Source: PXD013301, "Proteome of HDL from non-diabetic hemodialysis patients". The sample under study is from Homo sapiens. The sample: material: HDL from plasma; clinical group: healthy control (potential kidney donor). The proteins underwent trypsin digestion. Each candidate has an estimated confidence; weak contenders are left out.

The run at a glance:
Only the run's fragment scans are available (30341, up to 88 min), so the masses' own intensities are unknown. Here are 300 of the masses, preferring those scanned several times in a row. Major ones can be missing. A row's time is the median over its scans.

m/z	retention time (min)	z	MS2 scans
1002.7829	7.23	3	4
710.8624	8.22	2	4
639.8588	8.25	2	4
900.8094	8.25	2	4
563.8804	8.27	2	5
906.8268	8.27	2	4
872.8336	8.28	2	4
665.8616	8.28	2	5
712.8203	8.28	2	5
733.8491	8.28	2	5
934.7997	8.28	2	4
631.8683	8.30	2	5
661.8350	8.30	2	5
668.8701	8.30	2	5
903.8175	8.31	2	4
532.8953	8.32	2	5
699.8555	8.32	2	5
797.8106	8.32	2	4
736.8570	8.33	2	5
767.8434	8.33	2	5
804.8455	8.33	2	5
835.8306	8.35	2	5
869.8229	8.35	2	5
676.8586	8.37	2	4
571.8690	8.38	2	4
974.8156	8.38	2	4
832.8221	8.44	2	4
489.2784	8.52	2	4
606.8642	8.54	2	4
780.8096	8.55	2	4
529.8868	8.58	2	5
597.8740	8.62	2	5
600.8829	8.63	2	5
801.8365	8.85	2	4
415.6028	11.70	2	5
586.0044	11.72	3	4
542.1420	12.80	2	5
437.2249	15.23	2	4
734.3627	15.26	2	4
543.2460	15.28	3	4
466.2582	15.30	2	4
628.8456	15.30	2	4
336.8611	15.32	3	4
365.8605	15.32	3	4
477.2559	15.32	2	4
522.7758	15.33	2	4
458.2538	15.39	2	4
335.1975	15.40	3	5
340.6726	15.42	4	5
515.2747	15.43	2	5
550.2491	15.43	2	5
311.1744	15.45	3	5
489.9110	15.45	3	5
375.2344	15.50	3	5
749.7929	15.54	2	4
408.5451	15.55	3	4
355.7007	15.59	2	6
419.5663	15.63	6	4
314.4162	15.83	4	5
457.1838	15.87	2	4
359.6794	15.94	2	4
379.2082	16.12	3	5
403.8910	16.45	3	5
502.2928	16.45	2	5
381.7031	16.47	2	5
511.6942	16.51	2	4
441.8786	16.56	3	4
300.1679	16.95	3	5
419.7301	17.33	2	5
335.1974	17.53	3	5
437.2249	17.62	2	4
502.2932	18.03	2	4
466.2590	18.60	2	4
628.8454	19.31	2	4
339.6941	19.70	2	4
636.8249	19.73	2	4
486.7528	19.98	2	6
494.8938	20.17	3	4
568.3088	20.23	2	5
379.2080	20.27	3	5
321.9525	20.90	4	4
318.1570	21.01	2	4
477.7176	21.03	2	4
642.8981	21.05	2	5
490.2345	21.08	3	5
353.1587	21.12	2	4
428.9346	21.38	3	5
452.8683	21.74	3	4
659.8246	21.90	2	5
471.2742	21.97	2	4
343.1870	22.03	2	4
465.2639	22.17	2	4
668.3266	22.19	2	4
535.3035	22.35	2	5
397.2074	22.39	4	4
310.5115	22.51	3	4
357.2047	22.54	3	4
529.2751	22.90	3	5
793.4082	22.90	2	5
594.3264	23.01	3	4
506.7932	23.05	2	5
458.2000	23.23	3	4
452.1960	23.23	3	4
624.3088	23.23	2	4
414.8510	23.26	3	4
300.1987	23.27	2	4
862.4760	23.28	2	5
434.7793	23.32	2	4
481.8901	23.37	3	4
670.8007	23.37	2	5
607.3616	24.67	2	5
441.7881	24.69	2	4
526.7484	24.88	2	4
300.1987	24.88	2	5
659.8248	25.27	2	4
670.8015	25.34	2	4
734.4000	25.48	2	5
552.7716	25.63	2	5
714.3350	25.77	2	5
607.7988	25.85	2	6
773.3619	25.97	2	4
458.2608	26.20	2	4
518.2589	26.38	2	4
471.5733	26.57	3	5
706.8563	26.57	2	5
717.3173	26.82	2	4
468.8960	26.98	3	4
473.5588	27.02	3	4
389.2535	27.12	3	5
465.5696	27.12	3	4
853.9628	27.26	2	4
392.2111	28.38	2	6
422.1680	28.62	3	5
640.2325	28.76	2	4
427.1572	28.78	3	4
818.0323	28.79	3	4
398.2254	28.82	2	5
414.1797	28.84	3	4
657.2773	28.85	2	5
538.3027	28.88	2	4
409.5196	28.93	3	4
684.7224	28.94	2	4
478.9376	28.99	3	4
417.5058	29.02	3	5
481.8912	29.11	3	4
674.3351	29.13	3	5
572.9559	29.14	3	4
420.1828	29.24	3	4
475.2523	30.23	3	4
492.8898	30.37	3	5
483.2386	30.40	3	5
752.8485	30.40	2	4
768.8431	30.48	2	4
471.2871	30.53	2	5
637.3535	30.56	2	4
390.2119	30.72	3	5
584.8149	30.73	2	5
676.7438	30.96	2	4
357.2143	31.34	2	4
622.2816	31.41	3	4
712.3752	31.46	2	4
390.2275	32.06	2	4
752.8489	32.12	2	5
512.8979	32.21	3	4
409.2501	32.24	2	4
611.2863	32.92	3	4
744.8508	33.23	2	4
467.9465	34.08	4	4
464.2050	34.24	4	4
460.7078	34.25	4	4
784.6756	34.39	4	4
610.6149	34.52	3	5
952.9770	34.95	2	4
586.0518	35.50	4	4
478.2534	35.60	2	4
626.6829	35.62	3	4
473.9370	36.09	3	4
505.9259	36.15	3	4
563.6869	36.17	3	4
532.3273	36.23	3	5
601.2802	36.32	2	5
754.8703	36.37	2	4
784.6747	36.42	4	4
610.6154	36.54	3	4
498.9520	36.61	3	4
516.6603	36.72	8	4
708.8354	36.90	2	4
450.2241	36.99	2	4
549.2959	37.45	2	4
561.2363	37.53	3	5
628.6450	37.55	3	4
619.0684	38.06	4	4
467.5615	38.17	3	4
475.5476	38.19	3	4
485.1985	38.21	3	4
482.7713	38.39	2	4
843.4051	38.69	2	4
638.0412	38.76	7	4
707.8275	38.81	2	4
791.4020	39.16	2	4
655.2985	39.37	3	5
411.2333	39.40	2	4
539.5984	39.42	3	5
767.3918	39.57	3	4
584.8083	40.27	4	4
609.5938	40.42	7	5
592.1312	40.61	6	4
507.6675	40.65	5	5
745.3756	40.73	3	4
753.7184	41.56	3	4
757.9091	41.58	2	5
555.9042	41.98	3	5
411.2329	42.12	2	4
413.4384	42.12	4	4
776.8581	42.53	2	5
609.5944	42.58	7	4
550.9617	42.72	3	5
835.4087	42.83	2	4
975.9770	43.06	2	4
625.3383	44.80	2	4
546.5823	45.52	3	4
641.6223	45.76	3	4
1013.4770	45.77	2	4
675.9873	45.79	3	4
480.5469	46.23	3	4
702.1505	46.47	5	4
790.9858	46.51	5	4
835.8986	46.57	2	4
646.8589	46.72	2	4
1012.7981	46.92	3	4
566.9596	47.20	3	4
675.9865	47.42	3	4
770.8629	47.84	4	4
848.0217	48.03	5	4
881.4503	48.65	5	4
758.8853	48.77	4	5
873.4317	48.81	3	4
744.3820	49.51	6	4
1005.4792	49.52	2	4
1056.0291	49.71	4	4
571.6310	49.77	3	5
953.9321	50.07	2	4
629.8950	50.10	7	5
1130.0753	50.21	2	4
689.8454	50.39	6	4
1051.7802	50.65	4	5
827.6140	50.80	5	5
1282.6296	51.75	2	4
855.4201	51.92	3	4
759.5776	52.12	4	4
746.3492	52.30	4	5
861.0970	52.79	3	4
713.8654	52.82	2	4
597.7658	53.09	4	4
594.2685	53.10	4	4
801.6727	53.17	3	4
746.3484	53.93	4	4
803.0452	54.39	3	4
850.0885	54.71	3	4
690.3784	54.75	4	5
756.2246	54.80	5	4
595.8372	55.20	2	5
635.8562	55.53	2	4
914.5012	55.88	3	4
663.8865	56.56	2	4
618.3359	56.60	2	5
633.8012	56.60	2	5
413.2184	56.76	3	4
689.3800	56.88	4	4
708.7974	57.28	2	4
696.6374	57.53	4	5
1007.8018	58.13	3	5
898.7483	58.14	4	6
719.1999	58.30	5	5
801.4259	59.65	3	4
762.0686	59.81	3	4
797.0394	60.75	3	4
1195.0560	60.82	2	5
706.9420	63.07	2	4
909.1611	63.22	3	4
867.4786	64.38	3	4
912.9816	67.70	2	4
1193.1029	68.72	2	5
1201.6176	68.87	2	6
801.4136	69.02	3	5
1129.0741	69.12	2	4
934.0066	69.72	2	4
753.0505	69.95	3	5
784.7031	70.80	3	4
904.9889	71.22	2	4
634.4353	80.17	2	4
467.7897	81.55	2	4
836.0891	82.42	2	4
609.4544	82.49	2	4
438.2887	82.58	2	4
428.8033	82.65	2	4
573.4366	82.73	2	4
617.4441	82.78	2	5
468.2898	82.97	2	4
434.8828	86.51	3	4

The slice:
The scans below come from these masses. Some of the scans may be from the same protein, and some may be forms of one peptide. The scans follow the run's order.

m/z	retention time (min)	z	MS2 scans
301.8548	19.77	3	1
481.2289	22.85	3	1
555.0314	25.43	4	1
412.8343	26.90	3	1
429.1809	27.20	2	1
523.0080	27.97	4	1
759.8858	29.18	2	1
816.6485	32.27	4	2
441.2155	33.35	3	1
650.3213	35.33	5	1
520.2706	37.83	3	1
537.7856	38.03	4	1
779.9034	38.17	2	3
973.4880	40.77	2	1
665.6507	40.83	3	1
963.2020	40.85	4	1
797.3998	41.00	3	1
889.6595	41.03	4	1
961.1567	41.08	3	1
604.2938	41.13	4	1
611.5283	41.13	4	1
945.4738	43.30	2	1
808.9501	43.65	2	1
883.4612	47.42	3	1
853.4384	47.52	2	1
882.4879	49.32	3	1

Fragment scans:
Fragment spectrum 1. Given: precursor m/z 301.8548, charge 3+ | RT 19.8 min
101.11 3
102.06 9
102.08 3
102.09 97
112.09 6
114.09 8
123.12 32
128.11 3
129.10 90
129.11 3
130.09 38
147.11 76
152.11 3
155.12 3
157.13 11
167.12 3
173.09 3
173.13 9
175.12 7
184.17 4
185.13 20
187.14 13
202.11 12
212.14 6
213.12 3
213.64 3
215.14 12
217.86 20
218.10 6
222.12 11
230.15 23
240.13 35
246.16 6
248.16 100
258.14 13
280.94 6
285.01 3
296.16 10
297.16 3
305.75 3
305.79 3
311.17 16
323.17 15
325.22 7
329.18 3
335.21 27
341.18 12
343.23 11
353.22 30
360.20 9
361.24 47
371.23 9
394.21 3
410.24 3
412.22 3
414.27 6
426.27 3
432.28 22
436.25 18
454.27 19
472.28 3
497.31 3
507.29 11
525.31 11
Call: EKLTALTK
ID confidence: 99%
From: Apolipoprotein B-100 (APOB, P04114)
Peaks accounted for:
248.16 → y2
129.10 → y1-H2O
147.11 → y1
361.24 → y3
130.09 → y1-NH3
240.13 → b2-H2O
353.22 → b3-H2O
230.15 → a2
432.28 → y4
185.13 → internal AL
454.27 → b4-H2O
258.14 → b2
187.14 → internal LT-CO
215.14 → internal LT
343.23 → a3
525.31 → b5-H2O
157.13 → internal AL-CO
102.06 → a1
371.23 → b3
414.27 → y4-H2O
101.11 → Imm-K
472.28 → b4
173.09 → internal TA

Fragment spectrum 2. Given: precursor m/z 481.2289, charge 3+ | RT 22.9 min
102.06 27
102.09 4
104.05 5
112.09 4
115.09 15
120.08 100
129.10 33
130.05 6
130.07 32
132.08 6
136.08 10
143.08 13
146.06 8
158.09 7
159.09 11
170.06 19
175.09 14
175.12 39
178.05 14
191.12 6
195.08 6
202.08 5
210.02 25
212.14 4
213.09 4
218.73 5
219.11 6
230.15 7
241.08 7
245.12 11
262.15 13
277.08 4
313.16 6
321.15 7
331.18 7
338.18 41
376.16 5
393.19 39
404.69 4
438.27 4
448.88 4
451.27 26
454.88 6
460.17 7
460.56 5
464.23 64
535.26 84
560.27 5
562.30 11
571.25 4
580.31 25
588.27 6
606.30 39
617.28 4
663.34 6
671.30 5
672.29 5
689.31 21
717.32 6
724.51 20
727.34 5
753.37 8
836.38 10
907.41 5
Call: TKNSEEFAAAMSR
ID confidence: 98%
From: Apolipoprotein B-100 (APOB, P04114)
Peaks accounted for:
120.08 → Imm-F
535.26 → y5
464.23 → y4
606.30 → y6
175.12 → y1
393.19 → y3
102.06 → Imm-E
689.31 → b6
115.09 → internal AA-CO
262.15 → y2
143.08 → internal AA
245.12 → y2-NH3
836.38 → b7
753.37 → y7
230.15 → b2
460.17 → internal NSEE
158.09 → y1-NH3
191.12 → internal FA-CO
219.11 → internal FA
671.30 → b6-H2O
560.27 → b5
104.05 → Imm-M
202.08 → internal NS
672.29 → b6-NH3
907.41 → b8
376.16 → y3-NH3
212.14 → b2-H2O
112.09 → Imm-R-NH3

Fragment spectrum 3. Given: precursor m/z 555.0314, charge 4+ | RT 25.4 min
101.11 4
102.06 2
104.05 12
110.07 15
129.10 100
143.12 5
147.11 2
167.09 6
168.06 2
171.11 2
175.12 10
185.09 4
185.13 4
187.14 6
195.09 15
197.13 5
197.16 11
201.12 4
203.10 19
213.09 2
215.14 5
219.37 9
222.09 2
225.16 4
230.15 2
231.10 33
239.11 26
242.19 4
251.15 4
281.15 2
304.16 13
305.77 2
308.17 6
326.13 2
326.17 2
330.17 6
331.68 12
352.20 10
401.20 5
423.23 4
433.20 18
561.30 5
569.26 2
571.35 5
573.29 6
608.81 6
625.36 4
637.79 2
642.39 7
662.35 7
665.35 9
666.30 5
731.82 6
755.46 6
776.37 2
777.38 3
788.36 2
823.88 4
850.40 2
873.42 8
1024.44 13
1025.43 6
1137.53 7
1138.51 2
Call: KITEVALMGHLSC[Carbamidomethyl]DTKEER
ID confidence: 99%
From: Apolipoprotein B-100 (APOB, P04114)
Peaks accounted for:
433.20 → y3
110.07 → Imm-H
1024.44 → y8
304.16 → y2
104.05 → Imm-M
331.68 → y5^2+
175.12 → y1
873.42 → y15^2+
642.39 → b6
1137.53 → y9
662.35 → y5
755.46 → b7
308.17 → internal GHL
330.17 → internal TEV
731.82 → y12^2+
666.30 → y11^2+
561.30 → y4
401.20 → internal TEVA
571.35 → b5
625.36 → b6-NH3
225.16 → b2-NH3
823.88 → y14^2+
242.19 → b2
101.11 → a1
777.38 → y6
102.06 → Imm-E
326.13 → internal MGH
788.36 → y13^2+
569.26 → y9^2+
637.79 → y10^2+
281.15 → y4^2+

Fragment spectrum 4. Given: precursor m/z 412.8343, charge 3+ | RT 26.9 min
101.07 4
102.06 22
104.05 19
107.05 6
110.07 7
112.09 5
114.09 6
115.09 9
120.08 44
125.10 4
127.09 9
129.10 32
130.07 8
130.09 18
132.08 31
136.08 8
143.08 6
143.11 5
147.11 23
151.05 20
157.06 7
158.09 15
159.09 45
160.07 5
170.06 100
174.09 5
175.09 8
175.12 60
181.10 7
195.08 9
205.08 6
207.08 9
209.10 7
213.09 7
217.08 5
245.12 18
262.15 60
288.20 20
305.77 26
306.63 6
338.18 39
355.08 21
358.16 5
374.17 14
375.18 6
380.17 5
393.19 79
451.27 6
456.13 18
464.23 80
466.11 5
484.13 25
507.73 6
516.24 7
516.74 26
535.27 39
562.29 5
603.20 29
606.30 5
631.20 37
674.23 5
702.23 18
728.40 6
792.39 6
Against scan 2, the neutral mass is about 205.18 Da lighter. Shared peaks include scan 2's y1, y2, y3, y4, y5 and y6. Moved by the same mass: scan 2's b5 to 355.08 (b3 here), b6 to 484.13 (b4 here), b7 to 631.20 (b5 here), b8 to 702.23 (b6 here).
Call: NSEEFAAAMSR + an aluminium ion in place of three protons (+23.958 Da) (site open)
ID confidence: 90%
From: Apolipoprotein B-100 (APOB, P04114)
Peaks accounted for:
464.23 → y4
393.19 → y3
262.15 → y2
175.12 → y1
120.08 → Imm-F
535.27 → y5
631.20 → b5
603.20 → a5
484.13 → b4
102.06 → Imm-E
355.08 → b3
104.05 → Imm-M
702.23 → b6
245.12 → y2-NH3
456.13 → a4
158.09 → y1-NH3
115.09 → internal AA-CO
375.18 → y3-H2O
143.08 → internal AA
112.09 → Imm-R-NH3
174.09 → a2
606.30 → y6
466.11 → b4-H2O

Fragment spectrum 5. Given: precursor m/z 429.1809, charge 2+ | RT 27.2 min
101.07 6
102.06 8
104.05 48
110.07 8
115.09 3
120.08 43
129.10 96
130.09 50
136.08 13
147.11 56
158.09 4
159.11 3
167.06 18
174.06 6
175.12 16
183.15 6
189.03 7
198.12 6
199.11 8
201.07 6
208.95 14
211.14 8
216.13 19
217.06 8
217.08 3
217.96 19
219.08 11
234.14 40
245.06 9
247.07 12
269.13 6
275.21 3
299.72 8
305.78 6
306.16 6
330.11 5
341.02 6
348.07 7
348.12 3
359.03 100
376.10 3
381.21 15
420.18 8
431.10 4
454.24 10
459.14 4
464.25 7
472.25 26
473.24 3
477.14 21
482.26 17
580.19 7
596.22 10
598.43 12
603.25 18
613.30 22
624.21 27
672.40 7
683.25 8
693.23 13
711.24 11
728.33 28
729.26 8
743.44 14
Call: M[Oxidation]D[Dehydrated]MTFSK
ID confidence: 90%
From: Apolipoprotein B-100 (APOB, P04114)
Peaks accounted for:
129.10 → y1-H2O
147.11 → y1
130.09 → y1-NH3
104.05 → Imm-M
120.08 → Imm-F
234.14 → y2
624.21 → b5
613.30 → y5
477.14 → b4
216.13 → y2-H2O
482.26 → y4
381.21 → y3
693.23 → b6-H2O
711.24 → b6
596.22 → a5
245.06 → b2
217.06 → a2
420.18 → precursor-H2O^2+
464.25 → y4-H2O
330.11 → internal D[Dehydrated]MT
459.14 → b4-H2O
376.10 → b3

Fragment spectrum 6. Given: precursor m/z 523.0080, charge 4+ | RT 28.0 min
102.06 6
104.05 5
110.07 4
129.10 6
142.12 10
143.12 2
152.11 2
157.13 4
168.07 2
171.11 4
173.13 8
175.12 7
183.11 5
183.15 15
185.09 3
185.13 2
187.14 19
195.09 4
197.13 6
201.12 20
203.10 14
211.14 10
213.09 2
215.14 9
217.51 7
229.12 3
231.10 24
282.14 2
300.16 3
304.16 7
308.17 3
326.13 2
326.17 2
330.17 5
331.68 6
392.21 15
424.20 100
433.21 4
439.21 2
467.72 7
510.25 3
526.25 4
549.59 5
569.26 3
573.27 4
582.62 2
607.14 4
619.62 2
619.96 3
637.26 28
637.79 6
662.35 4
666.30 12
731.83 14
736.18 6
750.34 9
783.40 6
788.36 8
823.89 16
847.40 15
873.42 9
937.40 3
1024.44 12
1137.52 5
Compared with scan 3, the neutral mass is about 128.09 Da lighter. Recurring here: scan 3's y9, y9^2+, y10^2+, y11^2+, y12^2+, y13^2+, y14^2+ and y15^2+.
Call: ITEVALMGHLSC[Carbamidomethyl]DTKEER
ID confidence: 99%
From: Apolipoprotein B-100 (APOB, P04114)
Peaks accounted for:
187.14 → a2
823.89 → y14^2+
731.83 → y12^2+
666.30 → y11^2+
1024.44 → y8
215.14 → b2
873.42 → y15^2+
788.36 → y13^2+
175.12 → y1
304.16 → y2
197.13 → b2-H2O
102.06 → Imm-E
331.68 → y5^2+
637.79 → y10^2+
330.17 → internal TEV
1137.52 → y9
549.59 → y14^3+
104.05 → Imm-M
433.21 → y3
662.35 → y5
110.07 → Imm-H
308.17 → internal GHL
300.16 → internal EVA
937.40 → y7
569.26 → y9^2+
439.21 → internal LMGH
326.13 → internal MGH
582.62 → y15^3+
282.14 → internal EVA-H2O
326.17 → b3-H2O

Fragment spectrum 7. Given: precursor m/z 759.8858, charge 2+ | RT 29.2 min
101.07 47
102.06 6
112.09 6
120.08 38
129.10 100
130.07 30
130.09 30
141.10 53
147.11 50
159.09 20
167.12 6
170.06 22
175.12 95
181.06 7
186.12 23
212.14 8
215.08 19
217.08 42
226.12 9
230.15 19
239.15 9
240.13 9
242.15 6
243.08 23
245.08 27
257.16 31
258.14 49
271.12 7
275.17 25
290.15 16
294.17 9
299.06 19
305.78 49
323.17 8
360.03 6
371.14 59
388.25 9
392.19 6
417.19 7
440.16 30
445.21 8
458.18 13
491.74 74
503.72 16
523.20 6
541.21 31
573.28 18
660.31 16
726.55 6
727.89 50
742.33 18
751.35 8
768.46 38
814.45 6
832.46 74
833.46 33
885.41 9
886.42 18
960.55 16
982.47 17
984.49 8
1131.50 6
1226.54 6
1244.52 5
Call: C[Pyro-carbamidomethyl]VQSTKPSLM[Oxidation]IQK
ID confidence: 70%
Could also be: another sequence or form, 30%
From: Apolipoprotein B-100 (APOB, P04114), if the peptide is right
Peaks accounted for:
129.10 → y1-H2O
832.46 → y7
371.14 → b3
727.89 → precursor-CH4SO^2+
147.11 → y1
258.14 → y2-NH3
101.07 → Imm-Q
768.46 → y7-CH4SO
541.21 → b5-H2O
257.16 → y2-H2O
130.09 → y1-NH3
440.16 → b4-H2O
275.17 → y2
243.08 → b2
215.08 → a2
960.55 → y8
458.18 → b4
388.25 → y3
984.49 → b9
1131.50 → b10
814.45 → y7-H2O

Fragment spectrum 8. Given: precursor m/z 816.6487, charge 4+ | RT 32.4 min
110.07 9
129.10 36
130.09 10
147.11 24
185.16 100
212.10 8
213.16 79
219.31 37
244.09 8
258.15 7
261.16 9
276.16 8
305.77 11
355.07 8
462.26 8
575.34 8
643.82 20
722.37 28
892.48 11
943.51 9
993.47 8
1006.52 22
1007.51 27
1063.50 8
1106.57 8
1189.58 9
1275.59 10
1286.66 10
Call: VLVDHFGYTKDDKHEQDMVNGIM[Oxidation]LSVEK
ID confidence: 90%
From: Apolipoprotein B-100 (APOB, P04114)
Peaks accounted for:
185.16 → a2
213.16 → b2
129.10 → y1-H2O
722.37 → y6
147.11 → y1
1006.52 → y9
892.48 → y8
130.09 → y1-NH3
110.07 → Imm-H
276.16 → y2
244.09 → internal QD
575.34 → y5
462.26 → y4
258.15 → y2-H2O

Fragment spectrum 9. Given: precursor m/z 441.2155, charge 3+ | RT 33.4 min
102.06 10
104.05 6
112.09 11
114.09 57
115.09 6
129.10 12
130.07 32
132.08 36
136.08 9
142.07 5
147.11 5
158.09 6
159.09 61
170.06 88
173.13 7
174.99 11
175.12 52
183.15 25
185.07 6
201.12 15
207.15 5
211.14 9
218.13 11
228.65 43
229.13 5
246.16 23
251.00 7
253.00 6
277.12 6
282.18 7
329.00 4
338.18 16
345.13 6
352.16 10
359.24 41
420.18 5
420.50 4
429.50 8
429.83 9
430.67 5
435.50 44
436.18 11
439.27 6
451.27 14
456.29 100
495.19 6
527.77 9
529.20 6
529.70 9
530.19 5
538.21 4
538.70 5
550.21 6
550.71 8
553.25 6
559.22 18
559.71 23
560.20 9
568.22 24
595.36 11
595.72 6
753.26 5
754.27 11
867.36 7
Call: DLKVEDIPLAR and an iron(III) ion in place of three protons (+52.911 Da), position not fixed by the fragments
ID confidence: 90%
From: Apolipoprotein B-100 (APOB, P04114)
Peaks accounted for:
456.29 → y4
175.12 → y1
228.65 → y4^2+
359.24 → y3
246.16 → y2
112.09 → Imm-R-NH3
102.06 → Imm-E
282.18 → internal PLA
158.09 → y1-NH3
439.27 → y4-NH3
753.26 → b6
229.13 → y2-NH3

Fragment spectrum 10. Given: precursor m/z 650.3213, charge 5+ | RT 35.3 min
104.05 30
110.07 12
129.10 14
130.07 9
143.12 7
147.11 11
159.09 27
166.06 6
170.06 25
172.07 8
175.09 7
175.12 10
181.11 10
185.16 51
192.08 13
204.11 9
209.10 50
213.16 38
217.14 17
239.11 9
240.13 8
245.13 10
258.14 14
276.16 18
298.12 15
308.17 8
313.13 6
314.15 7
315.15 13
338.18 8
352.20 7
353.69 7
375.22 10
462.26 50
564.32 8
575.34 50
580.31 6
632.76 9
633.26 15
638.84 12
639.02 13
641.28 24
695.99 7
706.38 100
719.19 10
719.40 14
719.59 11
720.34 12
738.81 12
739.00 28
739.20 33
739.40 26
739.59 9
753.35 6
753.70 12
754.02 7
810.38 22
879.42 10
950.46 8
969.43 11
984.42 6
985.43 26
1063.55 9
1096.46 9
Compared with scan 8, this peptide measures about 16.00 Da lighter. Recurring here: that scan's b2, y1, y2, y4 and y5. Shifted by that mass: that scan's y6 to 706.38.
Call: VLVDHFGYTKDDKHEQDMVNGIMLSVEK
ID confidence: 90%
From: Apolipoprotein B-100 (APOB, P04114)
Peaks accounted for:
706.38 → y6
185.16 → a2
575.34 → y5
462.26 → y4
213.16 → b2
104.05 → Imm-M
810.38 → b21^3+
276.16 → y2
217.14 → internal IM-CO
129.10 → y1-H2O
258.14 → y2-H2O
720.34 → b18^3+
110.07 → Imm-H
147.11 → y1
375.22 → y3
245.13 → internal IM
172.07 → internal NG
564.32 → b5
353.69 → y6^2+
753.35 → b19^3+

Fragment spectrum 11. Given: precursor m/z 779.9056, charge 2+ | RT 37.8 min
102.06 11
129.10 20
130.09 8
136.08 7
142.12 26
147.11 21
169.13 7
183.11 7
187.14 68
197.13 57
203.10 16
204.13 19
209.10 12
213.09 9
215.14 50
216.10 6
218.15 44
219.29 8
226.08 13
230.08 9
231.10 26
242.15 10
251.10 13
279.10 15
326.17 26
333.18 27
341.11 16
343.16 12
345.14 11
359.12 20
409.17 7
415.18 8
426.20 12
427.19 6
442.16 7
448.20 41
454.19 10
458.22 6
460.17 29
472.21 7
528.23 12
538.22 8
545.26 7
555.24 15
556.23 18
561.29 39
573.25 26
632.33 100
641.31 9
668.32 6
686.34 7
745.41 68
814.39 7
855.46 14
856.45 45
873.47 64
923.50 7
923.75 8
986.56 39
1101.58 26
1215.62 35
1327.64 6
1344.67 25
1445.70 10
Call: ITENDIQIALDDAK
ID confidence: 99%
From: Apolipoprotein B-100 (APOB, P04114)
Peaks accounted for:
632.33 → y6
187.14 → a2
745.41 → y7
873.47 → y8
197.13 → b2-H2O
215.14 → b2
856.45 → y8-NH3
218.15 → y2
448.20 → y4
561.29 → y5
986.56 → y9
1215.62 → y11
460.17 → internal TEND
333.18 → y3
231.10 → internal TE
573.25 → b5
326.17 → b3-H2O
1101.58 → y10
1344.67 → y12
147.11 → y1
129.10 → y1-H2O
359.12 → internal END
556.23 → b5-NH3
203.10 → internal TE-CO
341.11 → internal END-H2O
555.24 → b5-H2O
855.46 → y8-H2O
343.16 → internal NDI
345.14 → internal TEN
102.06 → Imm-E
242.15 → internal IQ
1445.70 → y13
213.09 → internal TE-H2O
230.08 → internal ND
130.09 → y1-NH3
415.18 → internal ALDD
545.26 → a5
686.34 → b6
472.21 → internal ENDI
814.39 → b7
458.22 → b4
668.32 → b6-H2O
1327.64 → y12-NH3

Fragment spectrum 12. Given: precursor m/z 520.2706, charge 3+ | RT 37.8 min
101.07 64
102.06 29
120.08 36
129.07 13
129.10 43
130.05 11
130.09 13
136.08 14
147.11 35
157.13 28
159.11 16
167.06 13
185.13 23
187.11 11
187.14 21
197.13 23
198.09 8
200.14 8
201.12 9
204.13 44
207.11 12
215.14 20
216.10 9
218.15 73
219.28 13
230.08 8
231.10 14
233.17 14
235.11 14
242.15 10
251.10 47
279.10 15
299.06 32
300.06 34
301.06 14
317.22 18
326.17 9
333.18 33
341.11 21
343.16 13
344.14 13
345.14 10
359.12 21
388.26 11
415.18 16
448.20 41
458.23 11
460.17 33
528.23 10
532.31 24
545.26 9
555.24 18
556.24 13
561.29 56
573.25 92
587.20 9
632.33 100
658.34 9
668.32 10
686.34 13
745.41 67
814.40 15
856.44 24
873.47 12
The same neutral mass as scan 11, in a different charge state and at about the same time. The peaks in common include scan 11's y1, y2, y3, y4, y5, y6, y7 and y8.
Call: ITENDIQIALDDAK
ID confidence: 99%
From: Apolipoprotein B-100 (APOB, P04114)
Peaks accounted for:
632.33 → y6
573.25 → b5
218.15 → y2
745.41 → y7
101.07 → Imm-Q
561.29 → y5
129.10 → y1-H2O
448.20 → y4
147.11 → y1
460.17 → internal TEND
333.18 → y3
102.06 → Imm-E
157.13 → internal IA-CO
856.44 → y8-NH3
185.13 → internal IA
197.13 → b2-H2O
341.11 → internal END-H2O
187.14 → a2
359.12 → internal END
215.14 → b2
555.24 → b5-H2O
415.18 → internal ALDD
814.40 → b7
231.10 → internal TE
686.34 → b6
130.09 → y1-NH3
343.16 → internal NDI
873.47 → y8
458.23 → b4
242.15 → internal IQ
668.32 → b6-H2O
345.14 → internal TEN
545.26 → a5
326.17 → b3-H2O
201.12 → y2-NH3
658.34 → a6
230.08 → internal ND
200.14 → y2-H2O

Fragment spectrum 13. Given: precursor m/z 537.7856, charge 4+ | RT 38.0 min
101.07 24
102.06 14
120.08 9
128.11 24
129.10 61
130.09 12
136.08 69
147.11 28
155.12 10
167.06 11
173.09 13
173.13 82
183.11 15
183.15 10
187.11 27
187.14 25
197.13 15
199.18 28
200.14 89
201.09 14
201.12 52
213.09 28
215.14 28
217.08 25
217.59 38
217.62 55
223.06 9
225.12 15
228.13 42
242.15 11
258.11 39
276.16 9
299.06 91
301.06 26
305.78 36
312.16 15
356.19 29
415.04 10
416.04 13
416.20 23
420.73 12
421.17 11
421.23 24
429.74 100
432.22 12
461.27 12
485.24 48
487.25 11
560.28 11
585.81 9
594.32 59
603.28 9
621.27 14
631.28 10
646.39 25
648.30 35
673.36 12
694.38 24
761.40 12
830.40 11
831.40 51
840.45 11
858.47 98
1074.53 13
Call: NIQEYLSILTDPDGKGKEK
ID confidence: 99%
From: Apolipoprotein B-100 (APOB, P04114)
Peaks accounted for:
429.74 → y8^2+
858.47 → y8
200.14 → a2
173.13 → internal LS-CO
136.08 → Imm-Y
129.10 → y1-H2O
594.32 → y11^2+
201.12 → internal LS
485.24 → b4
228.13 → b2
258.11 → internal QE
648.30 → b5
356.19 → b3
215.14 → internal LT
147.11 → y1
213.09 → internal DP
646.39 → y6
187.14 → internal LT-CO
217.08 → internal TD
694.38 → y13^2+
101.07 → Imm-Q
197.13 → y5^3+
183.11 → internal LS-H2O
102.06 → Imm-E
420.73 → y8-H2O^2+
130.09 → y1-NH3
461.27 → y4
421.17 → internal QEY
242.15 → internal IQ
487.25 → y9^2+
830.40 → b7-H2O
276.16 → y2
585.81 → y11-NH3^2+

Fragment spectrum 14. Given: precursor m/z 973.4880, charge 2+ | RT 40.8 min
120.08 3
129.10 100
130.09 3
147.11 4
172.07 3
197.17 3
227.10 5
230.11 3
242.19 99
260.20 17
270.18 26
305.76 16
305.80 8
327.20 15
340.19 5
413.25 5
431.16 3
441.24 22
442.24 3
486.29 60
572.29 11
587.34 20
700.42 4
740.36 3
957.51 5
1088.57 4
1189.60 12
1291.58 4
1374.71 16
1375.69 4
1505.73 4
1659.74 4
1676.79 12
Call: [Carbamidomethyl]-VIGNMGQTMEQLTPELK
ID confidence: 65%
Could also be: another sequence or form, 35%
From: Apolipoprotein B-100 (APOB, P04114), if the peptide is right
Peaks accounted for:
129.10 → a1
242.19 → a2
486.29 → y4
270.18 → b2
441.24 → b4
587.34 → y5
260.20 → y2
1374.71 → y12
327.20 → b3
1676.79 → y15
1189.60 → y10
572.29 → b5
227.10 → internal PE
957.51 → y8
340.19 → internal PEL
413.25 → a4
1505.73 → y13
147.11 → y1
1088.57 → y9
700.42 → y6
130.09 → y1-NH3
230.11 → internal QT
172.07 → internal GN

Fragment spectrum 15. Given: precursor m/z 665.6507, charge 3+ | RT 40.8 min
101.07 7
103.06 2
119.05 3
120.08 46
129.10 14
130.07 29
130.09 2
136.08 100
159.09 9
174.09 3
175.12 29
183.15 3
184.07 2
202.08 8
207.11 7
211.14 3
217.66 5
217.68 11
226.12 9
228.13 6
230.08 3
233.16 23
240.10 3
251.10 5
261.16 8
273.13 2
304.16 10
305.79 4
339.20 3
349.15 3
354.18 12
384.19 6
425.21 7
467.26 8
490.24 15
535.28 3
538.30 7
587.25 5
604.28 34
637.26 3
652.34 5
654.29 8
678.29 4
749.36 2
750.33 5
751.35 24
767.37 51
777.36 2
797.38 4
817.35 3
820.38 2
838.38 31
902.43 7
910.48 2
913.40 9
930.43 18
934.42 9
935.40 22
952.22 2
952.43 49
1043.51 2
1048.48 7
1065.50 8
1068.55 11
Call: LPQQANDYLNSFNWER
ID confidence: 99%
From: Apolipoprotein B-100 (APOB, P04114)
Peaks accounted for:
136.08 → Imm-Y
767.37 → b7
952.43 → y7
120.08 → Imm-F
604.28 → y4
838.38 → y6
175.12 → y1
751.35 → y5
935.40 → y7-NH3
930.43 → b8
490.24 → y3
354.18 → internal PQQ
304.16 → y2
226.12 → internal PQ
159.09 → Imm-W
913.40 → b8-NH3
934.42 → y7-H2O
654.29 → internal PQQAND
202.08 → internal NS
467.26 → b4
1065.50 → y8
538.30 → b5
1048.48 → y8-NH3
425.21 → internal PQQA
101.07 → Imm-Q
902.43 → a8
228.13 → internal LN
652.34 → b6
750.33 → b7-NH3
587.25 → y4-NH3
183.15 → a2
211.14 → b2
230.08 → internal ND
339.20 → b3
349.15 → internal NSF
174.09 → internal NS-CO
820.38 → y6-H2O
1043.51 → b9
749.36 → b7-H2O
184.07 → internal NS-H2O

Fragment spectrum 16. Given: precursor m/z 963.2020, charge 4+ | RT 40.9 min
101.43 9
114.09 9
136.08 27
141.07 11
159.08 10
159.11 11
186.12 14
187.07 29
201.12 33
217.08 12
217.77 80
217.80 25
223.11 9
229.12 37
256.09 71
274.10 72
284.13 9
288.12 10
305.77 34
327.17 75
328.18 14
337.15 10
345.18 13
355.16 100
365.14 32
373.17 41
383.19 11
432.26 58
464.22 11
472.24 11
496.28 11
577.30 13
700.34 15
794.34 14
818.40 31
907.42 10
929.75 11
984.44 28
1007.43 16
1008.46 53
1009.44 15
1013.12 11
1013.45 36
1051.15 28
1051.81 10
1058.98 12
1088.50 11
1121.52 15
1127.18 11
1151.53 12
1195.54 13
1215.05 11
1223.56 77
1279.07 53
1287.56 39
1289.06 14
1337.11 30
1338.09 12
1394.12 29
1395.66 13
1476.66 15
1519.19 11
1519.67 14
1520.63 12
Call: ADSVVDLLSYNVQGSGETTYDHKNTFTLSC[Carbamidomethyl]DGSLR
ID confidence: 99%
From: Apolipoprotein B-100 (APOB, P04114)
Peaks accounted for:
355.16 → b4-H2O
1223.56 → y22^2+
274.10 → b3
256.09 → b3-H2O
432.26 → y4
1008.46 → y9
1279.07 → y23-NH3^2+
373.17 → b4
1287.56 → y23^2+
229.12 → internal DL
1013.45 → y27^3+ isotope
201.12 → internal LS
365.14 → internal SYN
818.40 → y14^2+
1337.11 → y24^2+
1394.12 → y25^2+
187.07 → b2
136.08 → Imm-Y
700.34 → b7
794.34 → y7
328.18 → internal VDL
345.18 → a4
1151.53 → y20^2+
1013.12 → y27^3+
1519.19 → y27^2+
464.22 → internal SYNV
929.75 → y25^3+
1088.50 → y29^3+
1215.05 → y22-NH3^2+
472.24 → b5
907.42 → y8
288.12 → internal GET
159.08 → a2

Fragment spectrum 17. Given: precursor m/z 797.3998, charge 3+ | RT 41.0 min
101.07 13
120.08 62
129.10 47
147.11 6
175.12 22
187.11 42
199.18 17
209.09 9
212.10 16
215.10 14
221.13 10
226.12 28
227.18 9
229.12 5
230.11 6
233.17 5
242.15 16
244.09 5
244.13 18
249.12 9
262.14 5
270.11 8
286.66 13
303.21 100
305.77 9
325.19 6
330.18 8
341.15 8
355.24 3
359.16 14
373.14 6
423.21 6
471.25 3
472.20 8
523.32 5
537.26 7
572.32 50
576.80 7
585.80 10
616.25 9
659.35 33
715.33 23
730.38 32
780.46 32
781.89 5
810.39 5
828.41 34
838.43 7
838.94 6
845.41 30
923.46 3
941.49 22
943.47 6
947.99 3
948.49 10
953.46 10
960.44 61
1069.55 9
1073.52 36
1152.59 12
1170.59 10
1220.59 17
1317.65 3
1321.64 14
Call: DKDQEVLLQTFLDDASPGDKR
ID confidence: 99%
From: Apolipoprotein B-100 (APOB, P04114)
Peaks accounted for:
303.21 → y2
120.08 → Imm-F
960.44 → y9
572.32 → y5
1073.52 → y10
828.41 → b7
659.35 → y6
730.38 → y7
845.41 → y8
226.12 → b2-H2O
715.33 → b6
941.49 → b8
175.12 → y1
244.13 → b2
199.18 → internal LL-CO
1220.59 → y11
242.15 → internal LQ
212.10 → internal QT-H2O
359.16 → b3
1321.64 → y12
286.66 → y5^2+
101.07 → Imm-Q
1152.59 → b10-H2O
585.80 → b10^2+
1170.59 → b10
221.13 → internal TF-CO
1069.55 → b9
616.25 → b5
249.12 → internal TF
227.18 → internal LL
341.15 → b3-H2O
270.11 → internal PGD
472.20 → internal DQEV
330.18 → y6^2+
838.43 → y15^2+
576.80 → b10-H2O^2+
537.26 → y10^2+
423.21 → y8^2+
373.14 → internal DQE
230.11 → internal QT
244.09 → internal DQ
229.12 → internal EV
781.89 → y14^2+
810.39 → b7-H2O
355.24 → internal LLQ
471.25 → b8^2+

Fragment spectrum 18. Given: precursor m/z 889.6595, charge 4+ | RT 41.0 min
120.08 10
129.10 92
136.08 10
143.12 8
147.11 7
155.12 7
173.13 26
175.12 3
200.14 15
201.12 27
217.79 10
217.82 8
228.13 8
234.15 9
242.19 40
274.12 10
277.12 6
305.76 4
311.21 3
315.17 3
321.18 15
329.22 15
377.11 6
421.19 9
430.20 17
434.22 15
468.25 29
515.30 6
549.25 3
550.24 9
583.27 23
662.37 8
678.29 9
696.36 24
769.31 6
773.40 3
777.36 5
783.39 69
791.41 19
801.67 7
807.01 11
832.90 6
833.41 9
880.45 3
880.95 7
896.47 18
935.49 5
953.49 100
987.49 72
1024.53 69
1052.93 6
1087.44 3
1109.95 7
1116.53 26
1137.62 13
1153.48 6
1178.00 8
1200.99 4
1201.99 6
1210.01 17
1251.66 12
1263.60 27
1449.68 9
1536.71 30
Call: LSNDMM[Oxidation]GSYAEM[Oxidation]KFDHTNSLNIAGLSLDFSSK
ID confidence: 45%
Could also be: LSNDM[Oxidation]MGSYAEM[Oxidation]KFDHTNSLNIAGLSLDFSSK, 30%; LSNDM[Oxidation]M[Oxidation]GSYAEMKFDHTNSLNIAGLSLDFSSK, 25%
From: Apolipoprotein B-100 (APOB, P04114)
Peaks accounted for (first sequence):
953.49 → y9
129.10 → y1-H2O
1024.53 → y10
783.39 → y7
468.25 → y4
201.12 → b2
173.13 → a2
696.36 → y6
583.27 → y5
896.47 → y8
1210.01 → b21^2+
200.14 → internal LN-CO
321.18 → y3
1137.62 → y11
1251.66 → y12
807.01 → b21^3+
120.08 → Imm-F
136.08 → Imm-Y
234.15 → y2
228.13 → internal LN
147.11 → y1
1052.93 → b18^2+
935.49 → y9-H2O
1200.99 → b21-H2O^2+
315.17 → b3
1087.44 → b19-H2O^2+
Apparently also in the isolation window: LKSWFEPLVEDMQR, 2+, precursor 889.45. Ions: y1 175.12, b2 242.19, b3 329.22, y3 434.22, b4 515.30, y4 549.25, b5 662.37, y6 777.36, b6 791.41, y8 987.49, y9 1116.53, y10 1263.60, y11 1449.68, y12 1536.71

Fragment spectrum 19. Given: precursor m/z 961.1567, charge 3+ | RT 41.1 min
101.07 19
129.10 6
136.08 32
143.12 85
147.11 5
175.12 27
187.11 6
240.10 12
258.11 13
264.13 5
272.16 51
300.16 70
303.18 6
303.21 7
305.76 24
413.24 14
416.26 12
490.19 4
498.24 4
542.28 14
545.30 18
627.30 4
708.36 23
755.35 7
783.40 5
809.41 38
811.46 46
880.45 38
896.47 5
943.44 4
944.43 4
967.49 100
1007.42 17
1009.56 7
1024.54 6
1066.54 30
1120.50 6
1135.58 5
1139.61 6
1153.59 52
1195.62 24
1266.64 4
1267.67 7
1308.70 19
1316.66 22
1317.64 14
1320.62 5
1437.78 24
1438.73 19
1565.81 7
Call: [Carbamidomethyl]-LELELRPTGEIEQYSVSATYELQR
ID confidence: 60%
Could also be: LE[Carbamidomethyl]LELRPTGEIEQYSVSATYELQR, 15%; another sequence or form, 25%
From: Apolipoprotein B-100 (APOB, P04114), if the peptide is right
Peaks accounted for (first sequence):
967.49 → y8
143.12 → a1
300.16 → b2
1153.59 → y10
272.16 → a2
811.46 → b6
809.41 → y6
880.45 → y7
136.08 → Imm-Y
1066.54 → y9
175.12 → y1
1195.62 → b10
1437.78 → b12
708.36 → y5
1316.66 → y11
101.07 → Imm-Q
1308.70 → b11
545.30 → y4
542.28 → b4
413.24 → b3
258.11 → internal EQ
416.26 → y3
240.10 → internal EQ-H2O
1565.81 → b13
1009.56 → b8
187.11 → internal SV
303.18 → y2
783.40 → b13^2+
1135.58 → y10-H2O
627.30 → internal PTGEIE

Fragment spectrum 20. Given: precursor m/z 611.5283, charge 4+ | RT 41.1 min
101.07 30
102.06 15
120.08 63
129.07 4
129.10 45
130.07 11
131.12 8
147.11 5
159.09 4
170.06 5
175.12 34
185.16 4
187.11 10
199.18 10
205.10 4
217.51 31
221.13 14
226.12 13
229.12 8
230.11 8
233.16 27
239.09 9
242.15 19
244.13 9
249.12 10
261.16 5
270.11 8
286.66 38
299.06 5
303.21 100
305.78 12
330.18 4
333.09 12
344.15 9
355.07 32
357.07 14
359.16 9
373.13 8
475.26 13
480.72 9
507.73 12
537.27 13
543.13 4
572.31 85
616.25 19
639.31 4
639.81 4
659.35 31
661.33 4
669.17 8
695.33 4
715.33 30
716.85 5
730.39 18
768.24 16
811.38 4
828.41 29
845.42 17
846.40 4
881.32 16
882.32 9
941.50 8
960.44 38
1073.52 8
Relative to scan 17, this peptide measures about 52.91 Da heavier. Recurring here: scan 17's y5^2+, y6, y6^2+, y7, y8, y9, y10 and y10^2+. Shifted by that mass: that scan's b5 to 669.17, b6 to 768.24, b7 to 881.32.
Call: DKDQEVLLQTFLDDASPGDKR and an iron(III) ion in place of three protons (+52.911 Da), position not fixed by the fragments
ID confidence: 90%
From: Apolipoprotein B-100 (APOB, P04114)
Peaks accounted for:
303.21 → y2
572.31 → y5
120.08 → Imm-F
286.66 → y5^2+
960.44 → y9
175.12 → y1
659.35 → y6
101.07 → Imm-Q
233.16 → internal FL-CO
242.15 → internal LQ
730.39 → y7
845.42 → y8
881.32 → b7
768.24 → b6
221.13 → internal TF-CO
226.12 → b2-H2O
537.27 → y10^2+
475.26 → y4
249.12 → internal TF
244.13 → b2
359.16 → b3
344.15 → internal LDD
480.72 → y9^2+
1073.52 → y10
230.11 → internal QT
669.17 → b5
229.12 → internal LD
270.11 → internal PGD
716.85 → y13-NH3^2+
261.16 → internal FL
661.33 → y12^2+
330.18 → y6^2+
159.09 → y4^3+

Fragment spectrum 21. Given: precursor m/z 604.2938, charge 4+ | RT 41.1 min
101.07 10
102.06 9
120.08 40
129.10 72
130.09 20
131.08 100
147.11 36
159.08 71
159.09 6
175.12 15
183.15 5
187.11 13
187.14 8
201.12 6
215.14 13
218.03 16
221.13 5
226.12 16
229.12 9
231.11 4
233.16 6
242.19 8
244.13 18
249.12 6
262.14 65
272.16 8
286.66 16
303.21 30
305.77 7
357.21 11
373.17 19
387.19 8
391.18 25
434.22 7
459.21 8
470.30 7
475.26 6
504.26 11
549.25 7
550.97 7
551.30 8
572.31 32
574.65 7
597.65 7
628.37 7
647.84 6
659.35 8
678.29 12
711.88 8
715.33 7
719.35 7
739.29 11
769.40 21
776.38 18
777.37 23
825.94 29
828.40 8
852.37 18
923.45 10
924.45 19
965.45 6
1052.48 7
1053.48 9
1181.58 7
Call: DKDQEVLLQTFLDDASPGDKR, carrying an aluminium ion in place of three protons (+23.958 Da) at an undetermined site
ID confidence: 40%
Could also be: another sequence or form, 60%
From: Apolipoprotein B-100 (APOB, P04114), if the peptide is right
Peaks accounted for:
120.08 → Imm-F
572.31 → y5
303.21 → y2
776.38 → b13-H2O^2+
244.13 → b2
852.37 → b7
226.12 → b2-H2O
286.66 → y5^2+
175.12 → y1
739.29 → b6
101.07 → Imm-Q
102.06 → Imm-E
659.35 → y6
719.35 → b12-NH3^2+
475.26 → y4
159.09 → y4^3+
965.45 → b8

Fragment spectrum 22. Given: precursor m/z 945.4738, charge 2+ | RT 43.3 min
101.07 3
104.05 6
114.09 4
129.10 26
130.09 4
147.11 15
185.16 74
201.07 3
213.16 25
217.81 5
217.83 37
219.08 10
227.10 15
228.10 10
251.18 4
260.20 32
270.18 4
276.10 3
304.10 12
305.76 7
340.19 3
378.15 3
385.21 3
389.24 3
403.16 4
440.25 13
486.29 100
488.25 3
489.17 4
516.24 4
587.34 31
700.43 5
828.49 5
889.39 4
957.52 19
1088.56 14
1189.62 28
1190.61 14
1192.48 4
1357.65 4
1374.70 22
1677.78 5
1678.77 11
Call: VIGN[Deamidated]MGQTMEQLTPELK
ID confidence: 99%
From: Apolipoprotein B-100 (APOB, P04114)
Peaks accounted for:
486.29 → y4
185.16 → a2
260.20 → y2
587.34 → y5
1189.62 → y10
129.10 → y1-H2O
213.16 → b2
1374.70 → y12
957.52 → y8
227.10 → internal PE
147.11 → y1
1088.56 → y9
440.25 → internal QLTP
304.10 → internal GN[Deamidated]M
104.05 → Imm-M
828.49 → y7
1677.78 → y15
700.43 → y6
516.24 → b5
270.18 → b3
130.09 → y1-NH3
1357.65 → y12-NH3
385.21 → b4
389.24 → y3
488.25 → a5
340.19 → internal PEL
101.07 → Imm-Q

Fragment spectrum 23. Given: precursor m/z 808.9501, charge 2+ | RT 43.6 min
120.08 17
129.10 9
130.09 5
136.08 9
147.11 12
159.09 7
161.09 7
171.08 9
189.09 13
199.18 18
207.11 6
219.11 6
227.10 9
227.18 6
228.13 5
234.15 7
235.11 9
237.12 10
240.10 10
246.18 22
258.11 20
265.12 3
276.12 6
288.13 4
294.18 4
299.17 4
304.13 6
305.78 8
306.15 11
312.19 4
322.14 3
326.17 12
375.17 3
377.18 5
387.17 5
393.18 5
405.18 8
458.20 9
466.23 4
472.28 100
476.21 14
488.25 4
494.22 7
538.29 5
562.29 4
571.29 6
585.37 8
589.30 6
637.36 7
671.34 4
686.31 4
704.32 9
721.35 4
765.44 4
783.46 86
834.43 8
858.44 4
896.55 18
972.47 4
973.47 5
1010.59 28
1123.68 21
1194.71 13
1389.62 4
Call: TSSFALNLPTLPEVK
ID confidence: 99%
From: Apolipoprotein B-100 (APOB, P04114)
Peaks accounted for:
472.28 → y4
783.46 → y7
1010.59 → y9
246.18 → y2
1123.68 → y10
258.11 → b3-H2O
896.55 → y8
120.08 → Imm-F
476.21 → b5-H2O
1194.71 → y11
189.09 → b2
326.17 → internal PEV
147.11 → y1
306.15 → internal SFA
227.10 → internal PE
704.32 → b7-NH3
129.10 → y1-H2O
171.08 → b2-H2O
235.11 → internal SF
405.18 → b4-H2O
585.37 → y5
161.09 → a2
637.36 → internal PTLPEV
494.22 → b5
304.13 → internal SSF-H2O
207.11 → internal SF-CO
219.11 → internal FA
276.12 → b3
589.30 → b6-H2O
393.18 → internal SSFA
228.13 → internal LN
130.09 → y1-NH3
538.29 → internal PTLPE
294.18 → internal LPT-H2O
288.13 → internal SFA-H2O
299.17 → internal ALN
466.23 → a5
312.19 → internal LPT
721.35 → b7
322.14 → internal SSF

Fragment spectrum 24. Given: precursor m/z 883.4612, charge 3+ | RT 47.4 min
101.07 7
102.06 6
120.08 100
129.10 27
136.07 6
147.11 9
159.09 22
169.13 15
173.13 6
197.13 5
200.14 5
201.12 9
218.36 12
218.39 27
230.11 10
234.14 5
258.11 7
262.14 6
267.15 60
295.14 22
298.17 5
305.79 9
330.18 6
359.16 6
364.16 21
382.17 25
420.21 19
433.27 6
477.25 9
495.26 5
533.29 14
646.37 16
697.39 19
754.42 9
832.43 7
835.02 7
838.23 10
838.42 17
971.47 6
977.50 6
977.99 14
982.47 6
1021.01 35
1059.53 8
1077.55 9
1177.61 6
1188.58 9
Call: FFSLLSGSLNSHGLELNADILGTDK
ID confidence: 90%
From: Apolipoprotein B-100 (APOB, P04114)
Peaks accounted for:
120.08 → Imm-F
267.15 → y5^2+
1021.01 → y20^2+
129.10 → y1-H2O
382.17 → b3
295.14 → b2
364.16 → b3-H2O
420.21 → y4
646.37 → y6
533.29 → y5
147.11 → y1
201.12 → internal SL
477.25 → b4-H2O
1077.55 → y21^2+
832.43 → y8
102.06 → Imm-E
977.50 → y19^2+
1177.61 → y23^2+
262.14 → y2
173.13 → internal SL-CO
495.26 → b4

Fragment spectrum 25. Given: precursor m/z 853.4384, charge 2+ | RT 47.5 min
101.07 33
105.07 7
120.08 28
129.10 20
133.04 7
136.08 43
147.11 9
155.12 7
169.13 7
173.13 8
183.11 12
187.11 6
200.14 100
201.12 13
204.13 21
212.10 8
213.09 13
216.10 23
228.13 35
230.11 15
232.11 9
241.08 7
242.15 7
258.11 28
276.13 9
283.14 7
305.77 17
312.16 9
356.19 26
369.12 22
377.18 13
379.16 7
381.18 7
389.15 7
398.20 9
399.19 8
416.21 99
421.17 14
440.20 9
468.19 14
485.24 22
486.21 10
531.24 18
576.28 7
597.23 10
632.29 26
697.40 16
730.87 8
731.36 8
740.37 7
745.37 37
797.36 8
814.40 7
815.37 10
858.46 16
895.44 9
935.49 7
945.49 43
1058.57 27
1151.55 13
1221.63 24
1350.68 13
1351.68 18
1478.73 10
Relative to scan 13, the neutral mass is about 442.25 Da lighter. Recurring here: that scan's b2, b3, b4 and y1. Shifted by that mass: that scan's y6 to 204.13 (y2 here), y8 to 416.21 (y4 here).
Call: NIQEYLSILTDPDGK
ID confidence: 99%
From: Apolipoprotein B-100 (APOB, P04114)
Peaks accounted for:
200.14 → a2
416.21 → y4
945.49 → y9
136.08 → Imm-Y
745.37 → y7
228.13 → b2
101.07 → Imm-Q
1058.57 → y10
632.29 → y6
356.19 → b3
1221.63 → y11
485.24 → b4
204.13 → y2
129.10 → y1-H2O
1351.68 → y12 isotope
531.24 → y5
858.46 → y8
421.17 → internal QEY
213.09 → internal DP
1350.68 → y12
201.12 → internal LS
183.11 → internal LS-H2O
1478.73 → y13
398.20 → y4-H2O
147.11 → y1
731.36 → y13-NH3^2+
173.13 → internal LS-CO
730.87 → y13-H2O^2+
399.19 → y4-NH3
242.15 → internal IQ
187.11 → y2-NH3

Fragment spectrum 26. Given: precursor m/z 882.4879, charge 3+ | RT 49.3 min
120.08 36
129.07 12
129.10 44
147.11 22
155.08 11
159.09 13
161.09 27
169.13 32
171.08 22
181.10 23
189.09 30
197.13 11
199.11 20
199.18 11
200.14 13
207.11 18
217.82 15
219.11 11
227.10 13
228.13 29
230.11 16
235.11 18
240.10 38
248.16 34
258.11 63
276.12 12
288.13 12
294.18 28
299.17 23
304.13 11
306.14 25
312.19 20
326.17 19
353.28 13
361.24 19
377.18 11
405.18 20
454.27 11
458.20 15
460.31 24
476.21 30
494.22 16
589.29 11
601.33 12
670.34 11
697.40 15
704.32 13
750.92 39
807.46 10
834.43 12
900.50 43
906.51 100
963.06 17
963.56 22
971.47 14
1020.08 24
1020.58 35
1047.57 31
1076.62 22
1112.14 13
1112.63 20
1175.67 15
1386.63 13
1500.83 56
Against scan 23, the neutral mass is about 1028.56 Da heavier. The peaks in common include that scan's b2, b3, b5 and y1. Shifted by that mass: scan 23's y4 to 1500.83 (y13 here).
Call: TSSFALNLPTLPEVKFPEVDVLTK
ID confidence: 99%
From: Apolipoprotein B-100 (APOB, P04114)
Peaks accounted for:
906.51 → y16^2+
258.11 → b3-H2O
1500.83 → y13
129.10 → y1-H2O
900.50 → y8
750.92 → y13^2+
120.08 → Imm-F
1020.58 → y18^2+ isotope
248.16 → y2
1047.57 → y9
189.09 → b2
476.21 → b5-H2O
228.13 → internal LN
294.18 → internal LPT-H2O
161.09 → a2
306.14 → internal SFA
460.31 → y4
1020.08 → y18^2+
181.10 → internal PT-H2O
299.17 → internal ALN
171.08 → b2-H2O
1076.62 → y19^2+
963.56 → y17^2+ isotope
147.11 → y1
1112.63 → y20^2+ isotope
199.11 → internal PT
405.18 → b4-H2O
312.19 → internal LPT
361.24 → y3
326.17 → internal PEV
207.11 → internal SF-CO
235.11 → internal SF
963.06 → y17^2+
494.22 → b5
1175.67 → y10
227.10 → internal PE
200.14 → internal LN-CO
704.32 → b7-NH3
1112.14 → y20^2+
601.33 → internal PEVKF
276.12 → b3
834.43 → b8
288.13 → internal SFA-H2O
589.29 → b6-H2O
454.27 → internal PEVK
219.11 → internal FA
807.46 → y14^2+

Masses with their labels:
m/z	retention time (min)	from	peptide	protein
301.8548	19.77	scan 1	EKLTALTK	APOB
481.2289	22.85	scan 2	TKNSEEFAAAMSR	APOB
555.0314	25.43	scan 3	KITEVALMGHLSC[Carbamidomethyl]DTKEER	APOB
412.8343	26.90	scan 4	NSEEFAAAMSR, carrying an aluminium ion in place of three protons (+23.958 Da) at an undetermined site	APOB
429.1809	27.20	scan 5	M[Oxidation]D[Dehydrated]MTFSK	APOB
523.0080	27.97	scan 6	ITEVALMGHLSC[Carbamidomethyl]DTKEER	APOB
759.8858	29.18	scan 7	C[Pyro-carbamidomethyl]VQSTKPSLM[Oxidation]IQK (uncertain)	APOB, if the peptide is right
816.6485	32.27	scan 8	VLVDHFGYTKDDKHEQDMVNGIM[Oxidation]LSVEK	APOB
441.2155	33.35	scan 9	DLKVEDIPLAR and an iron(III) ion in place of three protons (+52.911 Da), position not fixed by the fragments	APOB
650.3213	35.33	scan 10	VLVDHFGYTKDDKHEQDMVNGIMLSVEK	APOB
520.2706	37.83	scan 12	ITENDIQIALDDAK	APOB
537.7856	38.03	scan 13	NIQEYLSILTDPDGKGKEK	APOB
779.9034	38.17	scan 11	ITENDIQIALDDAK	APOB
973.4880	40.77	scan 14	[Carbamidomethyl]-VIGNMGQTMEQLTPELK (uncertain)	APOB, if the peptide is right
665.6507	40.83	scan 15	LPQQANDYLNSFNWER	APOB
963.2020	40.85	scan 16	ADSVVDLLSYNVQGSGETTYDHKNTFTLSC[Carbamidomethyl]DGSLR	APOB
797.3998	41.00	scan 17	DKDQEVLLQTFLDDASPGDKR	APOB
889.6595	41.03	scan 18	LSNDMM[Oxidation]GSYAEM[Oxidation]KFDHTNSLNIAGLSLDFSSK (site uncertain)	APOB
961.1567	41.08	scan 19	[Carbamidomethyl]-LELELRPTGEIEQYSVSATYELQR (uncertain)	APOB, if the peptide is right
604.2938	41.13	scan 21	DKDQEVLLQTFLDDASPGDKR and an aluminium ion in place of three protons (+23.958 Da), position not fixed by the fragments (only a guess)	APOB, if the peptide is right
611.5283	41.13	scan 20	DKDQEVLLQTFLDDASPGDKR plus an iron(III) ion in place of three protons (+52.911 Da), site not determined	APOB
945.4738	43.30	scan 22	VIGN[Deamidated]MGQTMEQLTPELK	APOB
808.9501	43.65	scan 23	TSSFALNLPTLPEVK	APOB
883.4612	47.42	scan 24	FFSLLSGSLNSHGLELNADILGTDK	APOB
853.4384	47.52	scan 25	NIQEYLSILTDPDGK	APOB
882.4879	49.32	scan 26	TSSFALNLPTLPEVKFPEVDVLTK	APOB

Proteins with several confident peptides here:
- Scans 1, 2, 3, 4, 5, 6, 8, 9, 10, 11, 12, 13, 15, 16, 17, 18, 20, 22, 23, 24, 25 and 26: 19 peptides of Apolipoprotein B-100 (APOB, P04114). These scans cover residues 116-128, 491-507, 538-558, 733-760, 1100-1118, 1393-1427, 1587-1593, 1611-1635, 1738-1769, 2118-2133, 2140-2147, 2151-2164, 2695-2705, 3776-3799 and 4447-4465 of its 4563 residues. Scans 7, 14, 19 and 21 may belong here too.